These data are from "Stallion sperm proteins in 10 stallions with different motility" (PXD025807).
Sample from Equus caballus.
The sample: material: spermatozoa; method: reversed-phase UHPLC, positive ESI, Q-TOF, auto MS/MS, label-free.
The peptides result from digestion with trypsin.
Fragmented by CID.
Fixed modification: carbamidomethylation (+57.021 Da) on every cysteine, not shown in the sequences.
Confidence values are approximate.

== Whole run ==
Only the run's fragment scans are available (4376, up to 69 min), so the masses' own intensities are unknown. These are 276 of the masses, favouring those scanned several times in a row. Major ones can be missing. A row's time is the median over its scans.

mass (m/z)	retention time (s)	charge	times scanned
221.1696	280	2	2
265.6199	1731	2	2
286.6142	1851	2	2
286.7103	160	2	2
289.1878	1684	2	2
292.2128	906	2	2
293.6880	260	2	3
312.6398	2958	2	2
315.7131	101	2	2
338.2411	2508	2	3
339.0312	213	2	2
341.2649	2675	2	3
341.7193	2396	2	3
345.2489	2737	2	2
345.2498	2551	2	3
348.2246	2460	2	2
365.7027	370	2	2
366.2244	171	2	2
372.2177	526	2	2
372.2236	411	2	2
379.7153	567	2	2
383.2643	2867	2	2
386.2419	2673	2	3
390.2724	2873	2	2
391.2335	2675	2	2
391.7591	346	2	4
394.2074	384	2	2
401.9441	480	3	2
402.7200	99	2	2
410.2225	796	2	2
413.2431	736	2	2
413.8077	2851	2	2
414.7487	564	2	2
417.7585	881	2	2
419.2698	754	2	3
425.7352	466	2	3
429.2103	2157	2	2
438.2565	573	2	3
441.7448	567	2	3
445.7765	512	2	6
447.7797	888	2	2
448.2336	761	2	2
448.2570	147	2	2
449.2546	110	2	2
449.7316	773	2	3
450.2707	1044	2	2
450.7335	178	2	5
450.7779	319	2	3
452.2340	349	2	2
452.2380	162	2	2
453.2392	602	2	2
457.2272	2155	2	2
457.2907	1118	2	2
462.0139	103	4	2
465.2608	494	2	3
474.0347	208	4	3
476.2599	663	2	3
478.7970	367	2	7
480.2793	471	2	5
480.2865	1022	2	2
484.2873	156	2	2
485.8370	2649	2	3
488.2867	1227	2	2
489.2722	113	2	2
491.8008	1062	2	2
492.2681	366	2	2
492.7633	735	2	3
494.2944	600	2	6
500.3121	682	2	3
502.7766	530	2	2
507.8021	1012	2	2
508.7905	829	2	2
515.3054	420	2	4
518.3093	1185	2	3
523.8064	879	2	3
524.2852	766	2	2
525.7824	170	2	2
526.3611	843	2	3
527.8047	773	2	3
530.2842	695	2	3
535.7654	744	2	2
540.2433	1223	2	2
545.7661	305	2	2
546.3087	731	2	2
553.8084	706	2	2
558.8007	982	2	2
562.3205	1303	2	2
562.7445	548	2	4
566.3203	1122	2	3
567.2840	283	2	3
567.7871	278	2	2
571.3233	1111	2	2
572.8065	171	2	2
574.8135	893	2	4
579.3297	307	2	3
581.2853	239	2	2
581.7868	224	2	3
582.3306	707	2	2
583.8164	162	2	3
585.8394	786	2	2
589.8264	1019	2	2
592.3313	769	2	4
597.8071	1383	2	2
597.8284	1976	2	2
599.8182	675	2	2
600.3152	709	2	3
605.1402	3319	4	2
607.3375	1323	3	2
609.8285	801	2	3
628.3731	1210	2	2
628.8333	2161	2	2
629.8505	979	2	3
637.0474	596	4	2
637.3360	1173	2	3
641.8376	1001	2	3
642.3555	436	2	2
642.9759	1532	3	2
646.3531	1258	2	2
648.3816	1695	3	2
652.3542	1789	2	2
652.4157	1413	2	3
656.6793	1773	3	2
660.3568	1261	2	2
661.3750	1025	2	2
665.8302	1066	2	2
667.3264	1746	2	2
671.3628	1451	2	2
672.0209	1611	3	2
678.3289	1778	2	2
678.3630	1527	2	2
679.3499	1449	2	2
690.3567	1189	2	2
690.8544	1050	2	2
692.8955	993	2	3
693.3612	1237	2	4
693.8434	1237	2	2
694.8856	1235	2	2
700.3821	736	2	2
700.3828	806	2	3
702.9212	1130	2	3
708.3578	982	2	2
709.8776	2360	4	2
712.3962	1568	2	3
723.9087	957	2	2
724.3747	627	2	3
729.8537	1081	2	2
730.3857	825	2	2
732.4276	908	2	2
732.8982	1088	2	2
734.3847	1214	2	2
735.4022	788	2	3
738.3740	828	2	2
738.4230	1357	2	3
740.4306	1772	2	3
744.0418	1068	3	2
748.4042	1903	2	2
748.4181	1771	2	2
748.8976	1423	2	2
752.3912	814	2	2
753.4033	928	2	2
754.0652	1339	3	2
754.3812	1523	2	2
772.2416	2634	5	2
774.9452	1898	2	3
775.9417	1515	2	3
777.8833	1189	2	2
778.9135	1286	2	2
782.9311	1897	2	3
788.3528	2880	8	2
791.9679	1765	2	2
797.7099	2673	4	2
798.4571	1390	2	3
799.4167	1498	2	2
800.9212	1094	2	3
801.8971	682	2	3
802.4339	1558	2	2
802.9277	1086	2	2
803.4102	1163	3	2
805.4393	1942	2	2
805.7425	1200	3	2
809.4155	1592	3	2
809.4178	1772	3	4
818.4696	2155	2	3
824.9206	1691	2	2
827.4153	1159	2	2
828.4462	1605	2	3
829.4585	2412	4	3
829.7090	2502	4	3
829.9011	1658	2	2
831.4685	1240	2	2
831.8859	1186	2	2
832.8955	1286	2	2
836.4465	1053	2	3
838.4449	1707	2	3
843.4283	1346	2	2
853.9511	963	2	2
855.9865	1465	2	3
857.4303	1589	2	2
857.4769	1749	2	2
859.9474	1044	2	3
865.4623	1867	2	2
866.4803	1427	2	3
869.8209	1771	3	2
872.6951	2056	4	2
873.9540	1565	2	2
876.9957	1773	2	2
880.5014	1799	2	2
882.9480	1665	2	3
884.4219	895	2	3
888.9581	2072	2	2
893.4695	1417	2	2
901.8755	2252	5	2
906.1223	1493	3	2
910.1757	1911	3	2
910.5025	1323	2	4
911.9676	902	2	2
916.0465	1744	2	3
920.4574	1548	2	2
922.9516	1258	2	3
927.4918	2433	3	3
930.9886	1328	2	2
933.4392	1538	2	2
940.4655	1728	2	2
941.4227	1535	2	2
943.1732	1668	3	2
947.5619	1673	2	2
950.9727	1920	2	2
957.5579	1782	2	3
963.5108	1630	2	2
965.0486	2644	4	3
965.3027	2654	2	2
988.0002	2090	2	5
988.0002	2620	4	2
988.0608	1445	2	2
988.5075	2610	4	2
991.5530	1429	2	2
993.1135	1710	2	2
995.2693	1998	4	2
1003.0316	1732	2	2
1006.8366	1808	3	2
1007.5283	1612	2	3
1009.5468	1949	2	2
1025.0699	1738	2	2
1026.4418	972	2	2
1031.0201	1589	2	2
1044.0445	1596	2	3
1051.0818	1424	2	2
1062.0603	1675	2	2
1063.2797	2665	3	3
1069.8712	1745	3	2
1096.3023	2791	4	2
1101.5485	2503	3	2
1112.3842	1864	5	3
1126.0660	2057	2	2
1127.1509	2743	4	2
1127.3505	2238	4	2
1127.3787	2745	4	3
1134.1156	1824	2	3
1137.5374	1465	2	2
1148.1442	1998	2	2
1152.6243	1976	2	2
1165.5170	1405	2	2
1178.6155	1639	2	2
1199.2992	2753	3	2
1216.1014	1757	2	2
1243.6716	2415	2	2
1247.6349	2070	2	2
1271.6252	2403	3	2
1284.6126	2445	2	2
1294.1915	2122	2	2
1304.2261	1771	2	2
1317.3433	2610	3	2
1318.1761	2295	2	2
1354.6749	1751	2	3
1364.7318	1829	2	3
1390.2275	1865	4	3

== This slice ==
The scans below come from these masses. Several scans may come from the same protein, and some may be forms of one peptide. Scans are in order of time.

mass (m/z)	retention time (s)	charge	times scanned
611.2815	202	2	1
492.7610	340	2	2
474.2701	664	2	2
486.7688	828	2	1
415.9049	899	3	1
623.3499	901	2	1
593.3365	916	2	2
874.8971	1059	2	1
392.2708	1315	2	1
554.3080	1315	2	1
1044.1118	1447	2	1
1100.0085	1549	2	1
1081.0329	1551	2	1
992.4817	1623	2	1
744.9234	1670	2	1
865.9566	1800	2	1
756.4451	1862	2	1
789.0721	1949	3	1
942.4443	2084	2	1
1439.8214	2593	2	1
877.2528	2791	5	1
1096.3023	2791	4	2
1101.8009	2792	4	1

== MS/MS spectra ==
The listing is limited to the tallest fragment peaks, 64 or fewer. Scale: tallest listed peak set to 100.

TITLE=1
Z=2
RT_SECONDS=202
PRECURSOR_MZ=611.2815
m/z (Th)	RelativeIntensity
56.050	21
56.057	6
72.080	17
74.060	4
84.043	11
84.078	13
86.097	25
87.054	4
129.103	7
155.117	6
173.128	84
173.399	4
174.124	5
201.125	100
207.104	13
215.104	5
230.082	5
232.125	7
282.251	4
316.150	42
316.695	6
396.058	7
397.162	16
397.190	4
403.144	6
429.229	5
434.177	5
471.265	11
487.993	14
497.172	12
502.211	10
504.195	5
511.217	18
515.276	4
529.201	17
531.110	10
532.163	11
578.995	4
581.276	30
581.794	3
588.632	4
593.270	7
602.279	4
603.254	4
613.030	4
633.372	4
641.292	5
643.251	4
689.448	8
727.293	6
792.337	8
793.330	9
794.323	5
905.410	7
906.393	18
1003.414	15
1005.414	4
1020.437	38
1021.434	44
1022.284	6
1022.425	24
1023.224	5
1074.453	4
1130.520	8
Ranking: no reliable match

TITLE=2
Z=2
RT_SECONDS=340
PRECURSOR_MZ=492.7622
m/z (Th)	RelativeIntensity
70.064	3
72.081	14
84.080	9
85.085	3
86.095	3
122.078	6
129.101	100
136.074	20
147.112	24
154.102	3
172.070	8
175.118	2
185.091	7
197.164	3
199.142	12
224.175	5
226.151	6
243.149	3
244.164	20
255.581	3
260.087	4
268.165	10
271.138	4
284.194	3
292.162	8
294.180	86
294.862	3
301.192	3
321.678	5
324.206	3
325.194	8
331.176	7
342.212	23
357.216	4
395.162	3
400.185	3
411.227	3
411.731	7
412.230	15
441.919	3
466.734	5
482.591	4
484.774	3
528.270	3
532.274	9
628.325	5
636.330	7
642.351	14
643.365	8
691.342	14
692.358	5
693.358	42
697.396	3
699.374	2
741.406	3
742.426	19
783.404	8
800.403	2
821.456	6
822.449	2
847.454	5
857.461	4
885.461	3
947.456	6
Ranking:
1. YKGNVEFK (confidence 98%)
From: Glyceraldehyde-3-phosphate dehydrogenase (GAPDHS, A0A3Q2LU41)
What each peak is:
147.112 y1
294.180 y2
636.330 y5
693.358 y6
821.456 y7
411.227 y7^2
292.162 b2
691.342 b6
129.101 y1-H2O
331.176 b3-H2O
271.138 internal GNV
72.081 Imm-V
84.080 Imm-K-NH3
136.074 Imm-Y

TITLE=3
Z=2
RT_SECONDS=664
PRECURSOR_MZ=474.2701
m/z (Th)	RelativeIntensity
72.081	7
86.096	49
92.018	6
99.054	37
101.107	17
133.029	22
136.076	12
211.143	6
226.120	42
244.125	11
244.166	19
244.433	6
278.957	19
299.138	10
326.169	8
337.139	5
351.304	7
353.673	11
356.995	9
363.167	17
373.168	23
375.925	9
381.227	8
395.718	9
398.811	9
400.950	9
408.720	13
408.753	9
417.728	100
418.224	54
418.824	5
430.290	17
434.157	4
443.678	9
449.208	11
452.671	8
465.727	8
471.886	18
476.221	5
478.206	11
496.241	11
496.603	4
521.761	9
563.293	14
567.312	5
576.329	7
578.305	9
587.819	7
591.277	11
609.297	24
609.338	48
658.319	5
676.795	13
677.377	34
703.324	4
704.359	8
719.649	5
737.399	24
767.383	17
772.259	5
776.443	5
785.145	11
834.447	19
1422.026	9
Ranking:
1. LPQLDHPK (confidence 95%)
From: Ciliary microtubule inner protein 2A (CIMIP2A, F6ZE89)
What each peak is:
244.166 y2
381.227 y3
609.338 y5
737.399 y6
834.447 y7
417.728 y7^2
211.143 b2
567.312 b5
704.359 b6
408.720 y7-H2O^2
86.096 Imm-L/I
101.107 Imm-K

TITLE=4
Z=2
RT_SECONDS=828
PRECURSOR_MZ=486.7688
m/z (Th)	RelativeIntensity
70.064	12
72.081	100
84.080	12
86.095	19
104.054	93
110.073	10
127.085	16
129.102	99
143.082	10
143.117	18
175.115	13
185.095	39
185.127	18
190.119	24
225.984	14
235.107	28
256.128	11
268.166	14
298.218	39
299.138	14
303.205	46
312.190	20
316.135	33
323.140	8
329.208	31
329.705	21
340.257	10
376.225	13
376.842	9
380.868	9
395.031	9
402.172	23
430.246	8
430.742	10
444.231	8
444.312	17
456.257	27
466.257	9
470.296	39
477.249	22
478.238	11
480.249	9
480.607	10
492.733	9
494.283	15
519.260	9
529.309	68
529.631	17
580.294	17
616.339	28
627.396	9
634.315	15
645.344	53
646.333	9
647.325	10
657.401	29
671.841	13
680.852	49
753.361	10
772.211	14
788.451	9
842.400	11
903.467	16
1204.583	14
Ranking:
1. [Acetyl]-AAMKPSLGR (confidence 98%)
From: Isochorismatase domain containing 2 (ISOC2, F6TAP4)
What each peak is:
529.309 y5
657.401 y6
329.208 y6^2
788.451 y7
430.246 y8^2
185.095 b2
316.135 b3
444.231 b4
70.064 Imm-P
84.080 Imm-K-NH3
86.095 Imm-L/I
104.054 Imm-M

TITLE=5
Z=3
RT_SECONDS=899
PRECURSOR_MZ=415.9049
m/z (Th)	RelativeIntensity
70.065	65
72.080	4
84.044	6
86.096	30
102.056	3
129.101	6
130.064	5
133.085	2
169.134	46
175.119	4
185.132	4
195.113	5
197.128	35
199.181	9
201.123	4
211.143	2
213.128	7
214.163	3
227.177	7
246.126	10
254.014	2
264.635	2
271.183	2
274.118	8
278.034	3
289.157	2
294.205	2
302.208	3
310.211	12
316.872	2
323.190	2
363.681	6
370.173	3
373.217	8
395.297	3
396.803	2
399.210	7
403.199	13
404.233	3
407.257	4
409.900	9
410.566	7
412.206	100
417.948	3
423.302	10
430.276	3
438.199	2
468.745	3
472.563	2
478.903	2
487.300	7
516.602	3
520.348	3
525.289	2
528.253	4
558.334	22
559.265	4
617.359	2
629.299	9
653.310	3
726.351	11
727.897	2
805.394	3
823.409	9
Ranking:
1. PVLIPPTEHSR (confidence 99%)
From: Coiled-coil domain containing 105 (CCDC105, A0A3Q2HKU9)
What each peak is:
175.119 y1
399.210 y3
528.253 y4
629.299 y5
726.351 y6
363.681 y6^2
823.409 y7
412.206 y7^2
468.745 y8^2
525.289 y9^2
197.128 b2
310.211 b3
423.302 b4
520.348 b5
805.394 y7-H2O
403.199 y7-H2O^2
169.134 a2
409.900 precursor-H2O^3
195.113 internal PP
199.181 internal LI-CO
211.143 internal IP
227.177 internal LI
70.065 Imm-P
72.080 Imm-V
84.044 Imm-E-H2O
86.096 Imm-L/I
102.056 Imm-E

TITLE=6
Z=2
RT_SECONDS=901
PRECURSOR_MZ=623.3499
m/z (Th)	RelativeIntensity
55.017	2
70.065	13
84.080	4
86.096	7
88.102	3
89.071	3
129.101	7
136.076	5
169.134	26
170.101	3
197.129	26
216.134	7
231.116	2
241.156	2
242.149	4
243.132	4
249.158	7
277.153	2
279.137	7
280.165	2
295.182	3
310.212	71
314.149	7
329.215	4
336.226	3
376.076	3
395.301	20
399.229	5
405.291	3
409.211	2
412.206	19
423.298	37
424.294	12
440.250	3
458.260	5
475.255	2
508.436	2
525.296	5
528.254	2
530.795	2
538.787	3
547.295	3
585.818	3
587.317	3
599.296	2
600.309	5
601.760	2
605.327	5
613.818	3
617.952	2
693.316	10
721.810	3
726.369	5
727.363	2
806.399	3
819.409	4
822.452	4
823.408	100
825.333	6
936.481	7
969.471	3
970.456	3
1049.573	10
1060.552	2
The same neutral mass as scan 5, in a different charge state and at about the same time. Shared peaks include scan 5's b2, b3, b4, y4, y7, y7^2 and y9^2.
Ranking:
1. PVLIPPTEHSR (confidence 90%)
From: Coiled-coil domain containing 105 (CCDC105, A0A3Q2HKU9)
What each peak is:
528.254 y4
823.408 y7
412.206 y7^2
936.481 y8
1049.573 y9
525.296 y9^2
197.129 b2
310.212 b3
423.298 b4
405.291 b4-H2O
169.134 a2
395.301 a4
70.065 Imm-P
86.096 Imm-L/I

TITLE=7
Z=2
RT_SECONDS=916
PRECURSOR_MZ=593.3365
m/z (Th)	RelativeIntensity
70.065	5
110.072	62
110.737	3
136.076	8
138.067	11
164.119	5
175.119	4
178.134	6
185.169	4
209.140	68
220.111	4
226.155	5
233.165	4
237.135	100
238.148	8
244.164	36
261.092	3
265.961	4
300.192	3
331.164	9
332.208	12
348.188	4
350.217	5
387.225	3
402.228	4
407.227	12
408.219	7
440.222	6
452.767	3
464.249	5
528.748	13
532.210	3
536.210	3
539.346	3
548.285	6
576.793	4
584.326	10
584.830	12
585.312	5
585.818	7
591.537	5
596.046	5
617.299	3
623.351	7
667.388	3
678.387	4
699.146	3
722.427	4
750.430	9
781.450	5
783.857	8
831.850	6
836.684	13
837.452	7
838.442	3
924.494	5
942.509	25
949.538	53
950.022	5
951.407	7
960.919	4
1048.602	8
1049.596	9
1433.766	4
Ranking:
1. HVISSVVGYPK (confidence 99%)
From: Actin related protein T2 (ACTRT2, F7DVW3)
What each peak is:
244.164 y2
407.227 y3
464.249 y4
949.538 y9
1048.602 y10
237.135 b2
350.217 b3
623.351 b6
722.427 b7
942.509 b9
226.155 y2-H2O
332.208 b3-H2O
924.494 b9-H2O
209.140 a2
584.326 precursor-H2O^2
584.830 precursor-NH3^2
300.192 internal VIS
387.225 internal VISS
70.065 Imm-P
110.072 Imm-H
136.076 Imm-Y

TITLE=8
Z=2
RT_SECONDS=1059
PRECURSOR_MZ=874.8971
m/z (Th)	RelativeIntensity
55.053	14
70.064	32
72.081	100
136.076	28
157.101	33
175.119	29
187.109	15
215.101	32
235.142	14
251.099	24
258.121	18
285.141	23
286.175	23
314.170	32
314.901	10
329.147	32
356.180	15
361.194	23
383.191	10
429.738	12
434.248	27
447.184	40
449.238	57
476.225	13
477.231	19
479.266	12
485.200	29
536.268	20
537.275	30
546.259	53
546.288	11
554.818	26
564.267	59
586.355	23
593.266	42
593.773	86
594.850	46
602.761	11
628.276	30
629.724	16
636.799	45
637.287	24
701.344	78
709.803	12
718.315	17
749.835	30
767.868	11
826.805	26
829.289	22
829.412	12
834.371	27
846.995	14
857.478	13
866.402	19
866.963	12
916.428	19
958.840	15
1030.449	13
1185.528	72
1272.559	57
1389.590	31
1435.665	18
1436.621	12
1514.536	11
Ranking:
1. VDVYSPGDSQPQDWR (confidence 99%)
From: A-kinase anchoring protein 3 (AKAP3, A0A3Q2HIA1)
What each peak is:
175.119 y1
361.194 y2
476.225 y3
701.344 y5
916.428 y7
1185.528 y10
593.266 y10^2
1272.559 y11
718.315 y12^2
215.101 b2
314.170 b3
477.231 b4
564.267 b5
628.276 y11-NH3^2
709.803 y12-NH3^2
546.259 b5-H2O
1030.449 b10-H2O
187.109 a2
286.175 a3
449.238 a4
536.268 a5
485.200 internal PGDSQ
70.064 Imm-P
72.081 Imm-V
136.076 Imm-Y

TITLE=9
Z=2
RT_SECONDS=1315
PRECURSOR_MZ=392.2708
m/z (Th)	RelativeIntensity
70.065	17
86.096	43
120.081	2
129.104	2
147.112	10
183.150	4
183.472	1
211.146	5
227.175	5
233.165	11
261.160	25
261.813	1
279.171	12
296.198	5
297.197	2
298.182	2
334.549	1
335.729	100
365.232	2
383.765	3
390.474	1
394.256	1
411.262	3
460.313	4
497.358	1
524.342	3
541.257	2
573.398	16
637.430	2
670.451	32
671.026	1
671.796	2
Ranking:
1. LPLSLLK (confidence 30%)
2. LPLSILK (confidence 30%)
3. LPISLLK (confidence 30%)
From: Nucleolar MIF4G domain-containing protein 1 (NOM1, F7DHJ6)
What each peak is (best match):
147.112 y1
460.313 y4
573.398 y5
670.451 y6
335.729 y6^2
211.146 b2
411.262 b4
524.342 b5
637.430 b6
129.104 y1-H2O
183.150 a2
227.175 internal LL
70.065 Imm-P
86.096 Imm-L/I

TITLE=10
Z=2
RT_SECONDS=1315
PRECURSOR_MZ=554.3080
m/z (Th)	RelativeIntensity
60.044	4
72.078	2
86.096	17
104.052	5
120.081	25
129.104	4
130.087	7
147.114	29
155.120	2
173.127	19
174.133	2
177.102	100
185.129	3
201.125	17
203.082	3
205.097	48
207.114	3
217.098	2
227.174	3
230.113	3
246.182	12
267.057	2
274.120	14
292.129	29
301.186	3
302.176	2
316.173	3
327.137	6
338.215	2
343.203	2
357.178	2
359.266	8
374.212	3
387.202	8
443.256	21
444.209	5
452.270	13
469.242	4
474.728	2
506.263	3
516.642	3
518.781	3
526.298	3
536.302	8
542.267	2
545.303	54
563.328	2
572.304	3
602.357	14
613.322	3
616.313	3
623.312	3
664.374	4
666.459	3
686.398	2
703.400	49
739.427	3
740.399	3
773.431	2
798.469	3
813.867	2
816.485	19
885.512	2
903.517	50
Ranking:
1. GFSLTQDLVK (confidence 99%)
From: Zona pellucida binding protein (ZPBP, A0A3Q2GWC0)
What each peak is:
147.114 y1
246.182 y2
359.266 y3
602.357 y5
703.400 y6
816.485 y7
903.517 y8
452.270 y8^2
205.097 b2
292.129 b3
506.263 b5
129.104 y1-H2O
130.087 y1-NH3
343.203 y6-H2O^2
798.469 y7-H2O
885.512 y8-H2O
443.256 y8-H2O^2
274.120 b3-H2O
387.202 b4-H2O
616.313 b6-H2O
177.102 a2
545.303 precursor-H2O^2
173.127 internal SL-CO
201.125 internal SL
230.113 internal TQ
357.178 internal QDL
60.044 Imm-S
86.096 Imm-L/I
120.081 Imm-F
174.133 internal SL-CO 13C

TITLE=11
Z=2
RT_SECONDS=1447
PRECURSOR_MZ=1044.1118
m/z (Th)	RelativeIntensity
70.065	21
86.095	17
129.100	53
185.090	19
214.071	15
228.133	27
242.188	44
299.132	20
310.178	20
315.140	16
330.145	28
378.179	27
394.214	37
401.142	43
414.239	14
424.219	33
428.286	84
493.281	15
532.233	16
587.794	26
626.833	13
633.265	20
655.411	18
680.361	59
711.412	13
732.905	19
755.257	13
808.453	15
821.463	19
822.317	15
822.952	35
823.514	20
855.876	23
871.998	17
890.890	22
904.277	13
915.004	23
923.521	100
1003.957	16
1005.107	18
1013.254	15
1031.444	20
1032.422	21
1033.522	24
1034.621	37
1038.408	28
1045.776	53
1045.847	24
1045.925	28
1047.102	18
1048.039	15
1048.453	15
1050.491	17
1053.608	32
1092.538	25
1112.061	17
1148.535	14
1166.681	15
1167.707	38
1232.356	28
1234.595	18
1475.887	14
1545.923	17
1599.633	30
Ranking:
1. LKPSEGPVLITEPALNPLAK (confidence 90%)
From: Actin related protein T3 (ACTRT3, A0A3Q2HJJ5)
What each peak is:
428.286 y4
655.411 y6
823.514 y8
1053.608 y10
1166.681 y11
1475.887 y14
923.521 y18^2
242.188 b2
808.453 b8
1034.621 b10
822.952 y16-NH3^2
915.004 y18-NH3^2
821.463 b16-H2O^2
493.281 internal PALNP
70.065 Imm-P
86.095 Imm-L/I

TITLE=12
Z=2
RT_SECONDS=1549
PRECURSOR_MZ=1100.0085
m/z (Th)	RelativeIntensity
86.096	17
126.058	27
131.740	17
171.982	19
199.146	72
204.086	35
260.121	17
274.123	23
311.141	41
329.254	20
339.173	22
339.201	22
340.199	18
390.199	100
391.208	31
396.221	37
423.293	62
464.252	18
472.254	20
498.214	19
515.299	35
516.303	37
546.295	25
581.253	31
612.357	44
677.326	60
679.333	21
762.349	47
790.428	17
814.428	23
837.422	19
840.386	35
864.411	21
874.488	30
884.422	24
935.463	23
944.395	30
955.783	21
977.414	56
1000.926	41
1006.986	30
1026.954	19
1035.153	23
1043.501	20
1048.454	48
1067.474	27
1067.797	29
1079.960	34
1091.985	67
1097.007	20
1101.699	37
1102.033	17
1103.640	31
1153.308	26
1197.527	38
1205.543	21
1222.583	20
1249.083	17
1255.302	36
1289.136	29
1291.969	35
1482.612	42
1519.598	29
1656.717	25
Ranking:
1. VVICAPSPDAPMFVMGVNEK with a potassium ion in place of a proton (+37.956 Da) (unlocalised) (confidence 40%)
2. none of these (confidence 60%)
From: Glyceraldehyde-3-phosphate dehydrogenase (GAPDHS, A0A3Q2LU41), if the peptide is right
What each peak is:
390.199 y3
546.295 y5
677.326 y6
1222.583 y11
1656.717 y15
944.395 y17^2
1000.926 y18^2
199.146 b2
472.254 b4
977.414 b9
1048.454 b10
86.096 Imm-L/I

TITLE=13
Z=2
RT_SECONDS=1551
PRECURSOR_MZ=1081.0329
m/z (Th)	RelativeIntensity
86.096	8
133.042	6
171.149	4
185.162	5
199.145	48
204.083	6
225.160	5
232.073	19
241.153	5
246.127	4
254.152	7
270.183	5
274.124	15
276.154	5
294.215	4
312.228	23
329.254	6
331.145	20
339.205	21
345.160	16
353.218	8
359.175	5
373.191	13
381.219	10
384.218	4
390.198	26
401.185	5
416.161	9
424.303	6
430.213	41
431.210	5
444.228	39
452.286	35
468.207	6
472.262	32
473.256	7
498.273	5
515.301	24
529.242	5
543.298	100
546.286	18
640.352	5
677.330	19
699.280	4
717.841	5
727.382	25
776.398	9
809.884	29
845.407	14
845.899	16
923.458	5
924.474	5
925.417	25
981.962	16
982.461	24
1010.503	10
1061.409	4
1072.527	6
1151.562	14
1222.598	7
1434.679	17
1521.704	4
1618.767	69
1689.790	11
Ranking:
1. VVICAPSPDAPMFVMGVNEK (confidence 99%)
From: Glyceraldehyde-3-phosphate dehydrogenase (GAPDHS, A0A3Q2LU41)
What each peak is:
276.154 y2
390.198 y3
546.286 y5
677.330 y6
776.398 y7
923.458 y8
1151.562 y10
1222.598 y11
1434.679 y13
717.841 y13^2
1521.704 y14
1618.767 y15
809.884 y15^2
1689.790 y16
845.407 y16^2
925.417 y17^2
981.962 y18^2
199.145 b2
312.228 b3
472.262 b4
543.298 b5
640.352 b6
727.382 b7
1010.503 b10
294.215 b3-H2O
171.149 a2
515.301 a5
1072.527 precursor-NH3^2
204.083 internal CA-CO
232.073 internal CA
246.127 internal IC-CO
274.124 internal IC
345.160 internal ICA
373.191 internal VIC
416.161 internal CAPS
444.228 internal VICA
468.207 internal PSPDA
86.096 Imm-L/I
133.042 Imm-C(cam)
982.461 y18^2 13C

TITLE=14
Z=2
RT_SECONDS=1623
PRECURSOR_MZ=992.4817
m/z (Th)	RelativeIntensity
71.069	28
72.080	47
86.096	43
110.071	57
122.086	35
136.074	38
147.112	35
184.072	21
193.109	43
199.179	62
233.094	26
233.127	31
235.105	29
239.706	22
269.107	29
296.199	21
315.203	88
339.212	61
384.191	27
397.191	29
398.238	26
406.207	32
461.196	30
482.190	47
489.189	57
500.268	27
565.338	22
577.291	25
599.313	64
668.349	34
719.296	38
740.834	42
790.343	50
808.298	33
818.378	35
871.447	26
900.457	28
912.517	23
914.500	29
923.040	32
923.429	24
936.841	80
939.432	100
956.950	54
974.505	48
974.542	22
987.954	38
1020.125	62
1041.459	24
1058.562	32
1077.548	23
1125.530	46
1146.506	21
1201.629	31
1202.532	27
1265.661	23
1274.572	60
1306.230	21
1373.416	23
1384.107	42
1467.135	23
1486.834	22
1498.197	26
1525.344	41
Ranking:
1. HMGYVMAQLDGLYVGAMK (confidence 99%)
From: Phospholipase B-like (PLBD1, A0A9L0S1D6)
What each peak is:
147.112 y1
406.207 y4
668.349 y6
1265.661 y12
269.107 b2
489.189 b4
719.296 b6
790.343 b7
1146.506 b10
818.378 b15^2
461.196 a4
72.080 Imm-V
86.096 Imm-L/I
110.071 Imm-H
136.074 Imm-Y

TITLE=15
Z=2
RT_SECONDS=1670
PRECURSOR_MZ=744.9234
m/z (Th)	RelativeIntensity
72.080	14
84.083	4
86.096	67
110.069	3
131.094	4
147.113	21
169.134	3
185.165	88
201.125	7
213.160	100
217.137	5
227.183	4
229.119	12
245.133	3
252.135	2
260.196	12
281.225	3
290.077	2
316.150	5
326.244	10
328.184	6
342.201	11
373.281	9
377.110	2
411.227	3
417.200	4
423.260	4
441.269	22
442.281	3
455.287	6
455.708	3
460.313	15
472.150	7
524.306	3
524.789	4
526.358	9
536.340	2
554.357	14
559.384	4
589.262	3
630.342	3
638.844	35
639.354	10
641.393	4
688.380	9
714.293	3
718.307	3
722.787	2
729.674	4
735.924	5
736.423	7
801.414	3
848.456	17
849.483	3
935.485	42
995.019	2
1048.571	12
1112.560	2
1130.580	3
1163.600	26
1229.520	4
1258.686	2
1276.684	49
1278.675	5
Ranking:
1. LVLDLSCEVSLLK (confidence 99%)
From: Zona pellucida binding protein (ZPBP, A0A3Q2GWC0)
What each peak is:
147.113 y1
260.196 y2
373.281 y3
460.313 y4
559.384 y5
848.456 y7
935.485 y8
1048.571 y9
524.789 y9^2
1163.600 y10
1276.684 y11
638.844 y11^2
688.380 y12^2
213.160 b2
326.244 b3
441.269 b4
554.357 b5
641.393 b6
801.414 b7
423.260 b4-H2O
536.340 b5-H2O
185.165 a2
526.358 a5
735.924 precursor-H2O^2
201.125 internal LS
229.119 internal LD
316.150 internal DLS
342.201 internal LDL
377.110 internal SCE
72.080 Imm-V
86.096 Imm-L/I
736.423 precursor-H2O^2 13C

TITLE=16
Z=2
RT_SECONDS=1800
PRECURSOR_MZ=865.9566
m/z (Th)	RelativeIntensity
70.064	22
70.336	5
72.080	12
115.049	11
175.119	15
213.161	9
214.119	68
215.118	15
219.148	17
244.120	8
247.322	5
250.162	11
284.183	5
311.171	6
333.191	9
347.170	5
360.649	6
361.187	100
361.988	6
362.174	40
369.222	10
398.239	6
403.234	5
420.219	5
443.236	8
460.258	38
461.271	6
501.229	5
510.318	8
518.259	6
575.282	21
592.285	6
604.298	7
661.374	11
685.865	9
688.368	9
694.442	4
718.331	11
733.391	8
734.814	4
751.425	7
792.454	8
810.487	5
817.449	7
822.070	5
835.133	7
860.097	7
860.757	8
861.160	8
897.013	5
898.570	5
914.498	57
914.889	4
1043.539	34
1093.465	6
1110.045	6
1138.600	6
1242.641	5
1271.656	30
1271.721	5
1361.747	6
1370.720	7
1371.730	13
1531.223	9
Ranking:
1. MSLEVKEPFLVPEGR (confidence 90%)
From: Fibronectin type-II domain-containing protein (A0A3Q2HEG1)
What each peak is:
175.119 y1
817.449 y7
914.498 y8
1043.539 y9
688.368 b6
1370.720 b12
685.865 b12^2
70.064 Imm-P
72.080 Imm-V

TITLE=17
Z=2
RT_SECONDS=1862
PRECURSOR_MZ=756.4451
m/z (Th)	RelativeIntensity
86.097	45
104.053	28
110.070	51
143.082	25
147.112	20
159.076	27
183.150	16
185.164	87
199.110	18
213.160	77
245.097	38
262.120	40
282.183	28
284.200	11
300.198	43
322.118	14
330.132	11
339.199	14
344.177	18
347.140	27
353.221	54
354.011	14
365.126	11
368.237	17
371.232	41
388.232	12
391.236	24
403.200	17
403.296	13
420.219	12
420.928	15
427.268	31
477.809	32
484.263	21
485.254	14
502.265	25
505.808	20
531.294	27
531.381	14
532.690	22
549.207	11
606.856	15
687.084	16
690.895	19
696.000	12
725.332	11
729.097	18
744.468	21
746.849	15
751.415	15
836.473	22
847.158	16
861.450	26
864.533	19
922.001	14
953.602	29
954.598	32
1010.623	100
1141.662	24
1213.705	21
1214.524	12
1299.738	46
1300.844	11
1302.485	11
Ranking:
1. IVSAMGPILEILQK (confidence 90%)
From: Chromosome 6 C12orf60 homolog (C6H12orf60, F6WWE9)
What each peak is:
147.112 y1
953.602 y8
1010.623 y9
505.808 y9^2
1141.662 y10
606.856 y11^2
1299.738 y12
213.160 b2
300.198 b3
371.232 b4
502.265 b5
690.895 y13-H2O^2
282.183 b3-H2O
353.221 b4-H2O
484.263 b5-H2O
751.415 b8-H2O
185.164 a2
159.076 internal SA
347.140 internal SAMG
86.097 Imm-L/I
104.053 Imm-M
954.598 y8 13C

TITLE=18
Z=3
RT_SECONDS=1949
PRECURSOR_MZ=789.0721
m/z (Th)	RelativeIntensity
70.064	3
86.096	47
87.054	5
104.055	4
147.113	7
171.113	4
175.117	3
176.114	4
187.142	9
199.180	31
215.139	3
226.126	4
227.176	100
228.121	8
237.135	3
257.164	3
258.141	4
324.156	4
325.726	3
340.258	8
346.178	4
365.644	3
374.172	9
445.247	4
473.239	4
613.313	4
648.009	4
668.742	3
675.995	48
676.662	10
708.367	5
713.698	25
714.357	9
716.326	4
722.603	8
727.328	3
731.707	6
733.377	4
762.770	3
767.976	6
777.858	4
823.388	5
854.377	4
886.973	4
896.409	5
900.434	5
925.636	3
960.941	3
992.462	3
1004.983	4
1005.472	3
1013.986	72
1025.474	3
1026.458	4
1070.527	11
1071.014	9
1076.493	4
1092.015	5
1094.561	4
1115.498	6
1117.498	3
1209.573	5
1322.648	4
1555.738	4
Ranking:
1. LIIPEFVCALDASDEFLKER (confidence 90%)
From: Adenylate kinase 7 (AK7, A0A5F5PQX6)
What each peak is:
175.117 y1
1094.561 y9
1209.573 y10
1322.648 y11
900.434 y15^2
675.995 y17^3
227.176 b2
340.258 b3
1004.983 y17-NH3^2
199.180 a2
374.172 internal PEF
473.239 internal PEFV
70.064 Imm-P
86.096 Imm-L/I

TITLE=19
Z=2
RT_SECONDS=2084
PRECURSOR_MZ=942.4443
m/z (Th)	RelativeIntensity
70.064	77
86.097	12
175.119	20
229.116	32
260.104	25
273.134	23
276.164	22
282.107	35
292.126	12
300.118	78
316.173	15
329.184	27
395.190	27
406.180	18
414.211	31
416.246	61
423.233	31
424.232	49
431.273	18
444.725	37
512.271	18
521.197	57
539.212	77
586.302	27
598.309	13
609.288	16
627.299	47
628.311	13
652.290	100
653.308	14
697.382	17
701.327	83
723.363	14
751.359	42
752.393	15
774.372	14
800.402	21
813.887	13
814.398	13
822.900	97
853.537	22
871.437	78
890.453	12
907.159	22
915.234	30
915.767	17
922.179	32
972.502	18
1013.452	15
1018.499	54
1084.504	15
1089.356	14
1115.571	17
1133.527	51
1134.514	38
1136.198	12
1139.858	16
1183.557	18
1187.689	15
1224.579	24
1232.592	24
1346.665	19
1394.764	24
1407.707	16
Ranking:
1. [Gln->pyro-Glu]-QQPSDLVDFAVDYFTR (confidence 99%)
From: cAMP-dependent protein kinase type II-alpha regulatory subunit (PRKAR2A, A0A3Q2GUY5)
What each peak is:
175.119 y1
276.164 y2
423.233 y3
586.302 y4
701.327 y5
800.402 y6
871.437 y7
1018.499 y8
1133.527 y9
1232.592 y10
774.372 y13^2
822.900 y14^2
539.212 b5
652.290 b6
751.359 b7
1013.452 b9
1084.504 b10
1183.557 b11
813.887 y14-H2O^2
814.398 y14-NH3^2
406.180 b4-H2O
521.197 b5-H2O
723.363 a7
282.107 internal PSD-H2O
300.118 internal PSD
512.271 internal PSDLV
627.299 internal PSDLVD
70.064 Imm-P
86.097 Imm-L/I

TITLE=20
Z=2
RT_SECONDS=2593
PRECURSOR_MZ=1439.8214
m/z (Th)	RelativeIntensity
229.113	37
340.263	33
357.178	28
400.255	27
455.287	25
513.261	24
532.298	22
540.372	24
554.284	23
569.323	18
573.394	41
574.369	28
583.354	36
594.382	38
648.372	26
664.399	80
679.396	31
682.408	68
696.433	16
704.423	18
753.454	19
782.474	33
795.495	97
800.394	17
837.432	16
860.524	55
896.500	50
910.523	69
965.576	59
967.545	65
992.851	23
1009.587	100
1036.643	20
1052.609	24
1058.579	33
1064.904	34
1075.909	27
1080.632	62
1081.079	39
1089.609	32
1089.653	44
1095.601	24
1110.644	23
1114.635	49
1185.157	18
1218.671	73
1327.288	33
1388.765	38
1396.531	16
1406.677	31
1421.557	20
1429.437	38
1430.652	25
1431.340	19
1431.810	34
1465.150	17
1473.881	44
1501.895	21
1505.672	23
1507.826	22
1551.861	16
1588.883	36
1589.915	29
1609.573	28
Ranking:
1. VQDLLLLDVAPLSLGLETAGGVMTVLIK (confidence 90%)
From: Heat shock 70 kDa protein 1-like (HSPA1L, A0A9L0QWJ4)
What each peak is:
573.394 y5
704.423 y6
860.524 y8
1089.653 y11
1218.671 y12
1388.765 y14
1588.883 y16
569.323 b5
682.408 b6
795.495 b7
910.523 b8
1009.587 b9
1080.632 b10
664.399 b6-H2O
1473.881 b14-NH3
1431.340 precursor-NH3^2
455.287 internal DLLL

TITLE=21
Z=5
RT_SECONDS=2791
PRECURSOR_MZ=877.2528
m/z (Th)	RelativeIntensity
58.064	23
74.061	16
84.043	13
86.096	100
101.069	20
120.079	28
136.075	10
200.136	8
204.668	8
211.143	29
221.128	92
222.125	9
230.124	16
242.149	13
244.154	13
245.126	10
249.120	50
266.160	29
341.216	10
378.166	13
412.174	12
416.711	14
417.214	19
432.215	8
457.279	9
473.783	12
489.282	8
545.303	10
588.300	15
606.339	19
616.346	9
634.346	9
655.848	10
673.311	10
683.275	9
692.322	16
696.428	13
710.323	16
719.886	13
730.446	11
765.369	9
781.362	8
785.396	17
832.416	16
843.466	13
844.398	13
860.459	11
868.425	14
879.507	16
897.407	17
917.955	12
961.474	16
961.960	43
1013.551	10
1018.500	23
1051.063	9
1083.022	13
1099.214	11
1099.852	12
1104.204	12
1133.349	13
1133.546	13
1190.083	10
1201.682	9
Ranking:
1. TFEPLPFLQFINLGCNLLTELSFGTFQAWHGMQFLHK (confidence 90%)
From: LRRC37A/B like protein 1 C-terminal domain-containing protein (LOC100063851, A0A9L0T5T2)
What each peak is:
74.061 y1^2
860.459 y7
765.369 y12^2
844.398 y14^2
917.955 y15^2
961.474 y16^2
249.120 b2
378.166 b3
588.300 b5
832.416 b7
266.160 y2-H2O
221.128 a2
341.216 internal INL
84.043 Imm-E-H2O
86.096 Imm-L/I
120.079 Imm-F

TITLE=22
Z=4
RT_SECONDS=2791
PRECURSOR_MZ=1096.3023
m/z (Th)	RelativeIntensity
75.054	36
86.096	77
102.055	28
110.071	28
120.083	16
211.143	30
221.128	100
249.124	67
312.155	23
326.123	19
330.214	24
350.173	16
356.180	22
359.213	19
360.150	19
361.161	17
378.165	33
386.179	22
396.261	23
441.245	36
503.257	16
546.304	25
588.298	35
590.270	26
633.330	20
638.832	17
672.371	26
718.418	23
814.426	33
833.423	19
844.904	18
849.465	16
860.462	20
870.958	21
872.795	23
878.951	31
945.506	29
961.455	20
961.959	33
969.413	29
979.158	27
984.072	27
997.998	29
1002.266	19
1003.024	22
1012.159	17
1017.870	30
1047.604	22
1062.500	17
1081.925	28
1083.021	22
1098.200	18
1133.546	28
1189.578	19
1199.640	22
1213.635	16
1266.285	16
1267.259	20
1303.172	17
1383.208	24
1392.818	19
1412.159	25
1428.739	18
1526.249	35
The same neutral mass as scan 21, at another charge and at about the same time. Recurring here: scan 21's b2, b3, b5 and y16^2.
Ranking:
1. TFEPLPFLQFINLGCNLLTELSFGTFQAWHGMQFLHK (confidence 90%)
From: LRRC37A/B like protein 1 C-terminal domain-containing protein (LOC100063851, A0A9L0T5T2)
What each peak is:
672.371 y5
961.455 y16^2
1189.578 y20^2
1303.172 y22^2
979.158 y25^3
249.124 b2
378.165 b3
588.298 b5
945.506 b8
360.150 b3-H2O
814.426 b7-H2O
221.128 a2
350.173 a3
386.179 internal QAW
503.257 internal QFIN
86.096 Imm-L/I
102.055 Imm-E
110.071 Imm-H
120.083 Imm-F
961.959 y16^2 13C

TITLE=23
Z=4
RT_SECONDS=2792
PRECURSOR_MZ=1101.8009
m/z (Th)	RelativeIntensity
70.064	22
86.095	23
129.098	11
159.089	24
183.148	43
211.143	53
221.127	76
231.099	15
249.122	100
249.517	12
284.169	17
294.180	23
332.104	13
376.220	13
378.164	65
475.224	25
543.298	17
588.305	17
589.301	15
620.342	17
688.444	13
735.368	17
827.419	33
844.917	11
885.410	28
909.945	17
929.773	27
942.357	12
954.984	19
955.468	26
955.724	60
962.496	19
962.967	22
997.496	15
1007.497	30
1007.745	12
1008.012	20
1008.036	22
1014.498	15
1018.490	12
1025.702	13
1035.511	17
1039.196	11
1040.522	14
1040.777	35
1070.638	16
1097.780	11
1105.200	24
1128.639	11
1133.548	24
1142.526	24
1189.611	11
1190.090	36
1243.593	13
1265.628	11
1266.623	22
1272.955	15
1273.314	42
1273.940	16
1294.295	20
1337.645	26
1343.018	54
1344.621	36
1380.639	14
Ranking:
1. TFEPLPFLQFINLGCNLLTELSFGTFQAWHGMQFLHK with a sodium ion in place of a proton (+21.982 Da); the site is not settled (confidence 40%)
2. none of these (confidence 60%)
From: LRRC37A/B like protein 1 C-terminal domain-containing protein (LOC100063851, A0A9L0T5T2), if the peptide is right
What each peak is:
284.169 y2
997.496 y8
929.773 y23^3
1272.955 y32^3
1343.018 y34^3
249.122 b2
378.164 b3
475.224 b4
588.305 b5
221.127 a2
70.064 Imm-P
86.095 Imm-L/I
159.089 Imm-W

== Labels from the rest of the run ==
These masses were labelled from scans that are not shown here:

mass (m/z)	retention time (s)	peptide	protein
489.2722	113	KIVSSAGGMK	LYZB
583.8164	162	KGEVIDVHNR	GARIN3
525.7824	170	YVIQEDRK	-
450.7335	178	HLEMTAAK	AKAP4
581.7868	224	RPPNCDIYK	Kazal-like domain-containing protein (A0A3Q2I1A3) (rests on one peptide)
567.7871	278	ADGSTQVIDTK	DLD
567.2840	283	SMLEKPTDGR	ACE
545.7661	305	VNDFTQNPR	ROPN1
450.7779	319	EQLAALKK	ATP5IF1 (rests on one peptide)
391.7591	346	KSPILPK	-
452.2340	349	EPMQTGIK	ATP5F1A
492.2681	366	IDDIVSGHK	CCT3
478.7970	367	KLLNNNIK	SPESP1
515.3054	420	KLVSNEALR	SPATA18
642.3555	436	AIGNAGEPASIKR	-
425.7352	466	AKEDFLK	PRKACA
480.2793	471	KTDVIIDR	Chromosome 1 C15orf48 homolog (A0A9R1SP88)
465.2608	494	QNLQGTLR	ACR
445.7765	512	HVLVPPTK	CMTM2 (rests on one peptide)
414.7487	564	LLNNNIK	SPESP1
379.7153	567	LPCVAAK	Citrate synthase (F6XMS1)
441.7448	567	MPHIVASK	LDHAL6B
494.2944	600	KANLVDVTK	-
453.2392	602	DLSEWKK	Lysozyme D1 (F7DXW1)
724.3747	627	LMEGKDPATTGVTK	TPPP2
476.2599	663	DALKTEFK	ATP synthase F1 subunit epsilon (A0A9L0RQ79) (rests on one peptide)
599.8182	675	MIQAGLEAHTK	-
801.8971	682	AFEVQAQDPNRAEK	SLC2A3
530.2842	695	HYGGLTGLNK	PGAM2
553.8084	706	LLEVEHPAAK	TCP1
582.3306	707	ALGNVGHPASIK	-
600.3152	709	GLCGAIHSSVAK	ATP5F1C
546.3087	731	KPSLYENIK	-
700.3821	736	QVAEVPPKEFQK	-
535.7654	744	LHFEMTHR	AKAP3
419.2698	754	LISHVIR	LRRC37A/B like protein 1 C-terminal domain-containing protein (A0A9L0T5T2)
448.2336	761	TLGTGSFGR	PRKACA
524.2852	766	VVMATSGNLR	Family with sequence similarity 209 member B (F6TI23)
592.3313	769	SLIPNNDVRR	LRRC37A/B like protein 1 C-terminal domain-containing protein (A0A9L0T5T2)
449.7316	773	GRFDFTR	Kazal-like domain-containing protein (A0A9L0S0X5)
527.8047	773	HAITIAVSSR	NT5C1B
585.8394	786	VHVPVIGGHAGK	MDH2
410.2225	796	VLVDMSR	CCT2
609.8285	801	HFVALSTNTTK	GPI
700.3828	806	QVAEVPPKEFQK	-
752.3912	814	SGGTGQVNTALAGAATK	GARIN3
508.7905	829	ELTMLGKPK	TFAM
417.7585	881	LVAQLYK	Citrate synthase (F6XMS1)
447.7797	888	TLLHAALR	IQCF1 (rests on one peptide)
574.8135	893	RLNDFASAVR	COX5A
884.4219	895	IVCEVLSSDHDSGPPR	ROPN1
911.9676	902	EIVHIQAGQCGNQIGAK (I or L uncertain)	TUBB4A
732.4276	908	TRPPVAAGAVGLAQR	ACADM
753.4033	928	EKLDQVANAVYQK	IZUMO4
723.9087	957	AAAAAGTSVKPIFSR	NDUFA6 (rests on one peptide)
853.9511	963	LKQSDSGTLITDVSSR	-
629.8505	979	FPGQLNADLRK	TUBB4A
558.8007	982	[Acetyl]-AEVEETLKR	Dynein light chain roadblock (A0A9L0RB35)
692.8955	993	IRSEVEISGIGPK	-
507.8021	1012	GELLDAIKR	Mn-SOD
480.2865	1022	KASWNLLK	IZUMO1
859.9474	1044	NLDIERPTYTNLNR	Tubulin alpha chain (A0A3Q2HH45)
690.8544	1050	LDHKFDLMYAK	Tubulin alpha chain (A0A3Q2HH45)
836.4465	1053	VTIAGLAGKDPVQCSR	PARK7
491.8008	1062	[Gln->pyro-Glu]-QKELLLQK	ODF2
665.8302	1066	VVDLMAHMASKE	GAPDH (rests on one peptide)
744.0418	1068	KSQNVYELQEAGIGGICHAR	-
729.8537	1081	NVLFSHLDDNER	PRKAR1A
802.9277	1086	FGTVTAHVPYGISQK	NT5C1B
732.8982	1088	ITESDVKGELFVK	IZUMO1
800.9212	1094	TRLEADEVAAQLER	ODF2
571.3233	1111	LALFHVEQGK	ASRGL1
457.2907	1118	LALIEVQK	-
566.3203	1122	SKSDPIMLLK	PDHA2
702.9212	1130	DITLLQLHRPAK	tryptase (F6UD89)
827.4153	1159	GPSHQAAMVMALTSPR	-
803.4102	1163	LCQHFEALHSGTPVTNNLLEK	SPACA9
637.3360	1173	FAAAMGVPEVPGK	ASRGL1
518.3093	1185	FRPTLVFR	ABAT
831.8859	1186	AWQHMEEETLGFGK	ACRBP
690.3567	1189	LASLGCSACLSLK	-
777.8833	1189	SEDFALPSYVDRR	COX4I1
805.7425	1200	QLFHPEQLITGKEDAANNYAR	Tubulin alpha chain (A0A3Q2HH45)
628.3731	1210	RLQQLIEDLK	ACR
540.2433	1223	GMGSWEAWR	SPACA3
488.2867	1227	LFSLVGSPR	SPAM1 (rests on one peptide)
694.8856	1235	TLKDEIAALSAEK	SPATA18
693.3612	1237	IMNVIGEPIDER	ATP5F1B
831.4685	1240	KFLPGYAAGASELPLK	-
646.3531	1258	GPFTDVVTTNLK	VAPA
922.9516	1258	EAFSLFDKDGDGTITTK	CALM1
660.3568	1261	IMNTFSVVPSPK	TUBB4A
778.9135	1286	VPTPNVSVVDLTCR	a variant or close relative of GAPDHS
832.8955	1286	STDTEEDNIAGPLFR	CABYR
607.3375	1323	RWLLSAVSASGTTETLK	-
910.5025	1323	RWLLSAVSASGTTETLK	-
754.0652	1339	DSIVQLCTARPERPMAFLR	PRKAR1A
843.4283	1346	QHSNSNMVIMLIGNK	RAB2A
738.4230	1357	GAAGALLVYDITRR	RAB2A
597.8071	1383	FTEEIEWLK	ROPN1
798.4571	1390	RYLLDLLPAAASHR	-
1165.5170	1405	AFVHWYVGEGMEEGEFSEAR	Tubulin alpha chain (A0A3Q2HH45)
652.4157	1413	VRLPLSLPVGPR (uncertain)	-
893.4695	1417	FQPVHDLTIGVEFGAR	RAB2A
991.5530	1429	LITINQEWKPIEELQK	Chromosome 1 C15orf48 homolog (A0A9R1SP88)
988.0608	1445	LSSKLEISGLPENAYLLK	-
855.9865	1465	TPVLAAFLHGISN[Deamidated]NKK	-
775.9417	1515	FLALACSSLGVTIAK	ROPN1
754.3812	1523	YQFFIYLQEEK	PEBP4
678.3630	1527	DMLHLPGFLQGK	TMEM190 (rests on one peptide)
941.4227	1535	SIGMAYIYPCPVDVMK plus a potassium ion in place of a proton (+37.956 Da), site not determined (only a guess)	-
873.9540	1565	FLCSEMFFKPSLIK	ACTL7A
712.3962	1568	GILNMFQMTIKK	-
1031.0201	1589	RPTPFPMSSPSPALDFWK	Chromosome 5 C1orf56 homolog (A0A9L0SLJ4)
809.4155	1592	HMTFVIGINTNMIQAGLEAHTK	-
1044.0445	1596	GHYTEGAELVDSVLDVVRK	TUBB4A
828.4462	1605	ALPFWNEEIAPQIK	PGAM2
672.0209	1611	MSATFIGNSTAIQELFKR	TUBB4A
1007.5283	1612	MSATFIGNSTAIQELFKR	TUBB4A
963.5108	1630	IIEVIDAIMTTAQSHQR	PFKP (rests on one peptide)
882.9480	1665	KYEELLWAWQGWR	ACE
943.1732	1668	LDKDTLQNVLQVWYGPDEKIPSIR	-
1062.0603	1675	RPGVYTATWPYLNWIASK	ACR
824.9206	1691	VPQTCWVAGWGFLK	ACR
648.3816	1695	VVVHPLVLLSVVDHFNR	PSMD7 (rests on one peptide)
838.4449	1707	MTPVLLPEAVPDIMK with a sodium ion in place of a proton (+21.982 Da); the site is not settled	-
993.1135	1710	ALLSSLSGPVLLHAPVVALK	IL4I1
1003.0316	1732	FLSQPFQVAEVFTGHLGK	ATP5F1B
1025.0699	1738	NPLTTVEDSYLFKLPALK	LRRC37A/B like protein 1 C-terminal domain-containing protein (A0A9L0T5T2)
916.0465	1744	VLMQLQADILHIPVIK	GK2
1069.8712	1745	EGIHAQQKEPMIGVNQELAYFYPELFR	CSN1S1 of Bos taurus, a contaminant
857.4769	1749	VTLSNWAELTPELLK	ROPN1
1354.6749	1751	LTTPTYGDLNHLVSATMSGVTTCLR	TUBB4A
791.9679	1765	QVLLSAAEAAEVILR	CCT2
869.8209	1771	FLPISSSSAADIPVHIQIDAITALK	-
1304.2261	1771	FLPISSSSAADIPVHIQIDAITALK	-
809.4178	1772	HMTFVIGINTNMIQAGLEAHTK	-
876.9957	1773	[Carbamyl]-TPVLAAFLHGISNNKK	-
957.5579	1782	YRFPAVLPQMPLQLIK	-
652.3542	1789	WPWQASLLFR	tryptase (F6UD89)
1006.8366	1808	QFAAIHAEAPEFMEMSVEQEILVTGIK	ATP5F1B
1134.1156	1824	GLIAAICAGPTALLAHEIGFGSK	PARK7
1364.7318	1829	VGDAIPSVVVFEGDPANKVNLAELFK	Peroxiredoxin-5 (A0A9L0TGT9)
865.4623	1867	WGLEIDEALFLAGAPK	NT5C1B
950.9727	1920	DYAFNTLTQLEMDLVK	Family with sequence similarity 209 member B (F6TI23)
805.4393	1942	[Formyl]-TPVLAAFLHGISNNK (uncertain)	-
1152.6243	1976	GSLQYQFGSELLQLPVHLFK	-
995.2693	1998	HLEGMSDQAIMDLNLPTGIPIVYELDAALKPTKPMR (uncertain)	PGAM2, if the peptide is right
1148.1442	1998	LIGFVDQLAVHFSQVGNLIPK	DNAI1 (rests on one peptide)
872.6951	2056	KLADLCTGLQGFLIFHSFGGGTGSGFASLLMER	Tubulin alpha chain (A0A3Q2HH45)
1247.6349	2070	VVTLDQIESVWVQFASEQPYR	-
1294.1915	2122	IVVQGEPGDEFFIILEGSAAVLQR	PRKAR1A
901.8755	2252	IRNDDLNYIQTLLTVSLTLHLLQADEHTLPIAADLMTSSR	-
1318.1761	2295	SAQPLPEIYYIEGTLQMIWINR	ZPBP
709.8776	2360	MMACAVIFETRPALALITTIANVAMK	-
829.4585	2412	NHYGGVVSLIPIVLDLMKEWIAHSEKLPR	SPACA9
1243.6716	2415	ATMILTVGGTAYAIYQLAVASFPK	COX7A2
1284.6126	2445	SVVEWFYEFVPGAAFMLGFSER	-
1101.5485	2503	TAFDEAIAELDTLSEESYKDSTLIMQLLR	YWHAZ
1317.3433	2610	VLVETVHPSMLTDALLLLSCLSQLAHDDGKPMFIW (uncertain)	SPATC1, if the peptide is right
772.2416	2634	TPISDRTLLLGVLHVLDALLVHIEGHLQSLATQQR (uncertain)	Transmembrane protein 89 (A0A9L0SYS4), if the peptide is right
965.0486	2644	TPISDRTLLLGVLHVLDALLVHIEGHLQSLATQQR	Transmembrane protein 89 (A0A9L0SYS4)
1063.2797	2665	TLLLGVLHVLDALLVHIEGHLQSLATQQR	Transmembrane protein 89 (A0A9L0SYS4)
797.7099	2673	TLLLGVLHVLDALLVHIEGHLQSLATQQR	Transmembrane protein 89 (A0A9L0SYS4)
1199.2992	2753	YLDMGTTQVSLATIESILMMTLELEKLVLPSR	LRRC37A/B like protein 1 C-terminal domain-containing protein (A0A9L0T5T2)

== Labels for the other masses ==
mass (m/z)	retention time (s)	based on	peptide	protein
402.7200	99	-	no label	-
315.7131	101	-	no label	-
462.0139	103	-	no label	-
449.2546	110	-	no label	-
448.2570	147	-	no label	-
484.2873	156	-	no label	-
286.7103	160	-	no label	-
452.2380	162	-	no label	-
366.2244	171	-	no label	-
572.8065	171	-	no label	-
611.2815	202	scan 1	no label	-
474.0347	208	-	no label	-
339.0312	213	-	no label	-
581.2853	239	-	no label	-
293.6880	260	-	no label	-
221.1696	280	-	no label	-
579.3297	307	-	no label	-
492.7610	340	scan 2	YKGNVEFK	GAPDHS
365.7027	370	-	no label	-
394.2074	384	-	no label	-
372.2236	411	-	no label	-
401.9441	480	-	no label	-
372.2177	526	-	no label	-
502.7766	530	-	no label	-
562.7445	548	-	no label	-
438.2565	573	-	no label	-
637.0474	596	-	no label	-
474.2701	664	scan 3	LPQLDHPK	CIMIP2A
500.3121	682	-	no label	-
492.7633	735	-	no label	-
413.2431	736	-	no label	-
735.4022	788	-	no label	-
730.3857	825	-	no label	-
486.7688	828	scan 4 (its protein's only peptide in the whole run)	[Acetyl]-AAMKPSLGR	ISOC2 (rests on one peptide)
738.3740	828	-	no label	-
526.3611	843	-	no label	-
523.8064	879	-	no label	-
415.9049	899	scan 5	PVLIPPTEHSR	CCDC105
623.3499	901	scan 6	PVLIPPTEHSR	CCDC105
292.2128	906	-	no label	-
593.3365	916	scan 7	HVISSVVGYPK	ACTRT2
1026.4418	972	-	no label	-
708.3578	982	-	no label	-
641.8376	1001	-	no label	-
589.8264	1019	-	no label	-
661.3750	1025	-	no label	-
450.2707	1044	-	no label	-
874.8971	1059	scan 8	VDVYSPGDSQPQDWR	AKAP3
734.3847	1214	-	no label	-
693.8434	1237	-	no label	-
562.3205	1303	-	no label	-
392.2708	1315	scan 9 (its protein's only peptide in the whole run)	LPLSLLK (I or L uncertain)	NOM1 (rests on one peptide)
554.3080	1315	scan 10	GFSLTQDLVK	ZPBP
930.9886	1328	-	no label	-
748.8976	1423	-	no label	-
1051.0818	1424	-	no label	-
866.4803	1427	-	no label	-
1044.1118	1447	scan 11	LKPSEGPVLITEPALNPLAK	ACTRT3
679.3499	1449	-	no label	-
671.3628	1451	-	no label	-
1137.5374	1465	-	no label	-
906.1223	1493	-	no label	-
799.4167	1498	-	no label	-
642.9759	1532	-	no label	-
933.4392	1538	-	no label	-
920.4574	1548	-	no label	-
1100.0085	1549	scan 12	VVICAPSPDAPMFVMGVNEK + a potassium ion in place of a proton (+37.956 Da) (site open) (only a guess)	GAPDHS, if the peptide is right
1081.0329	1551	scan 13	VVICAPSPDAPMFVMGVNEK	GAPDHS
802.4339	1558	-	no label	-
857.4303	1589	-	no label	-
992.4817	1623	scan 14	HMGYVMAQLDGLYVGAMK	PLBD1
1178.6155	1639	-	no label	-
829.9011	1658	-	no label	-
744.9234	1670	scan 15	LVLDLSCEVSLLK	ZPBP
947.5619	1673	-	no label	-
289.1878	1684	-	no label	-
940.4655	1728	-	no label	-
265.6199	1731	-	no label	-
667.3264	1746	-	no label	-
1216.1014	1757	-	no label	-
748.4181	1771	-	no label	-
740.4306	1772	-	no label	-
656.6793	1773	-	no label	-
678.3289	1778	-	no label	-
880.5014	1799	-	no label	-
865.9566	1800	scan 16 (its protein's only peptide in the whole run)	MSLEVKEPFLVPEGR	Fibronectin type-II domain-containing protein (A0A3Q2HEG1) (rests on one peptide)
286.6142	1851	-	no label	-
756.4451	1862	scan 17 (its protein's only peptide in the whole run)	IVSAMGPILEILQK	C6H12orf60 (rests on one peptide)
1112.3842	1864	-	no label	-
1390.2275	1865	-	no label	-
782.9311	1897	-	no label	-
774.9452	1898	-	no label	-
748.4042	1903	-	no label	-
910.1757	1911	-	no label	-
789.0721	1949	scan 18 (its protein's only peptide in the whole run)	LIIPEFVCALDASDEFLKER	AK7 (rests on one peptide)
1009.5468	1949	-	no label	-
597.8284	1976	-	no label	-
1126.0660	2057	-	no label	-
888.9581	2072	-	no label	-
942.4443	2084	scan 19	[Gln->pyro-Glu]-QQPSDLVDFAVDYFTR	PRKAR2A
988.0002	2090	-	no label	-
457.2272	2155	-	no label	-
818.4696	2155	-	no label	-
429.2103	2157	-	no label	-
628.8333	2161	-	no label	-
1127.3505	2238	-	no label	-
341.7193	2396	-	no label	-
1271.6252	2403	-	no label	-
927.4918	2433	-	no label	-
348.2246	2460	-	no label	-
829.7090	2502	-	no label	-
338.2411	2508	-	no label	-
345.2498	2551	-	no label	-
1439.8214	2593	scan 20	VQDLLLLDVAPLSLGLETAGGVMTVLIK	HSPA1L
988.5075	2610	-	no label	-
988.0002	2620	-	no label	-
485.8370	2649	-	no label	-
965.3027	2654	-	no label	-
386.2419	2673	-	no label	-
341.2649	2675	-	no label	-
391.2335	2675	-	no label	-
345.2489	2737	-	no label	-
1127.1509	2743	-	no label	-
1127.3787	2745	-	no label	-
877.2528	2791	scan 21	TFEPLPFLQFINLGCNLLTELSFGTFQAWHGMQFLHK	LRRC37A/B like protein 1 C-terminal domain-containing protein (A0A9L0T5T2)
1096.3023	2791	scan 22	TFEPLPFLQFINLGCNLLTELSFGTFQAWHGMQFLHK	LRRC37A/B like protein 1 C-terminal domain-containing protein (A0A9L0T5T2)
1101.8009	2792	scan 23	TFEPLPFLQFINLGCNLLTELSFGTFQAWHGMQFLHK + a sodium ion in place of a proton (+21.982 Da) (site open) (only a guess)	LRRC37A/B like protein 1 C-terminal domain-containing protein (A0A9L0T5T2), if the peptide is right
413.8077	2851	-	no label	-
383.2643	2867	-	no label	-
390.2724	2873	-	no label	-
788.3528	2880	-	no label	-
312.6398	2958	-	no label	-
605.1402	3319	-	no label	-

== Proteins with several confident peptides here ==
- Scans 2 and 13: 2 peptides of Glyceraldehyde-3-phosphate dehydrogenase (GAPDHS, A0A3Q2LU41). These scans cover residues 115-122 and 178-197 of its 396 residues. Scan 12 may belong here too.
- Scans 10 and 15: 2 peptides of Zona pellucida binding protein (ZPBP, A0A3Q2GWC0). These scans cover residues 185-194 and 333-345 of its 497 residues.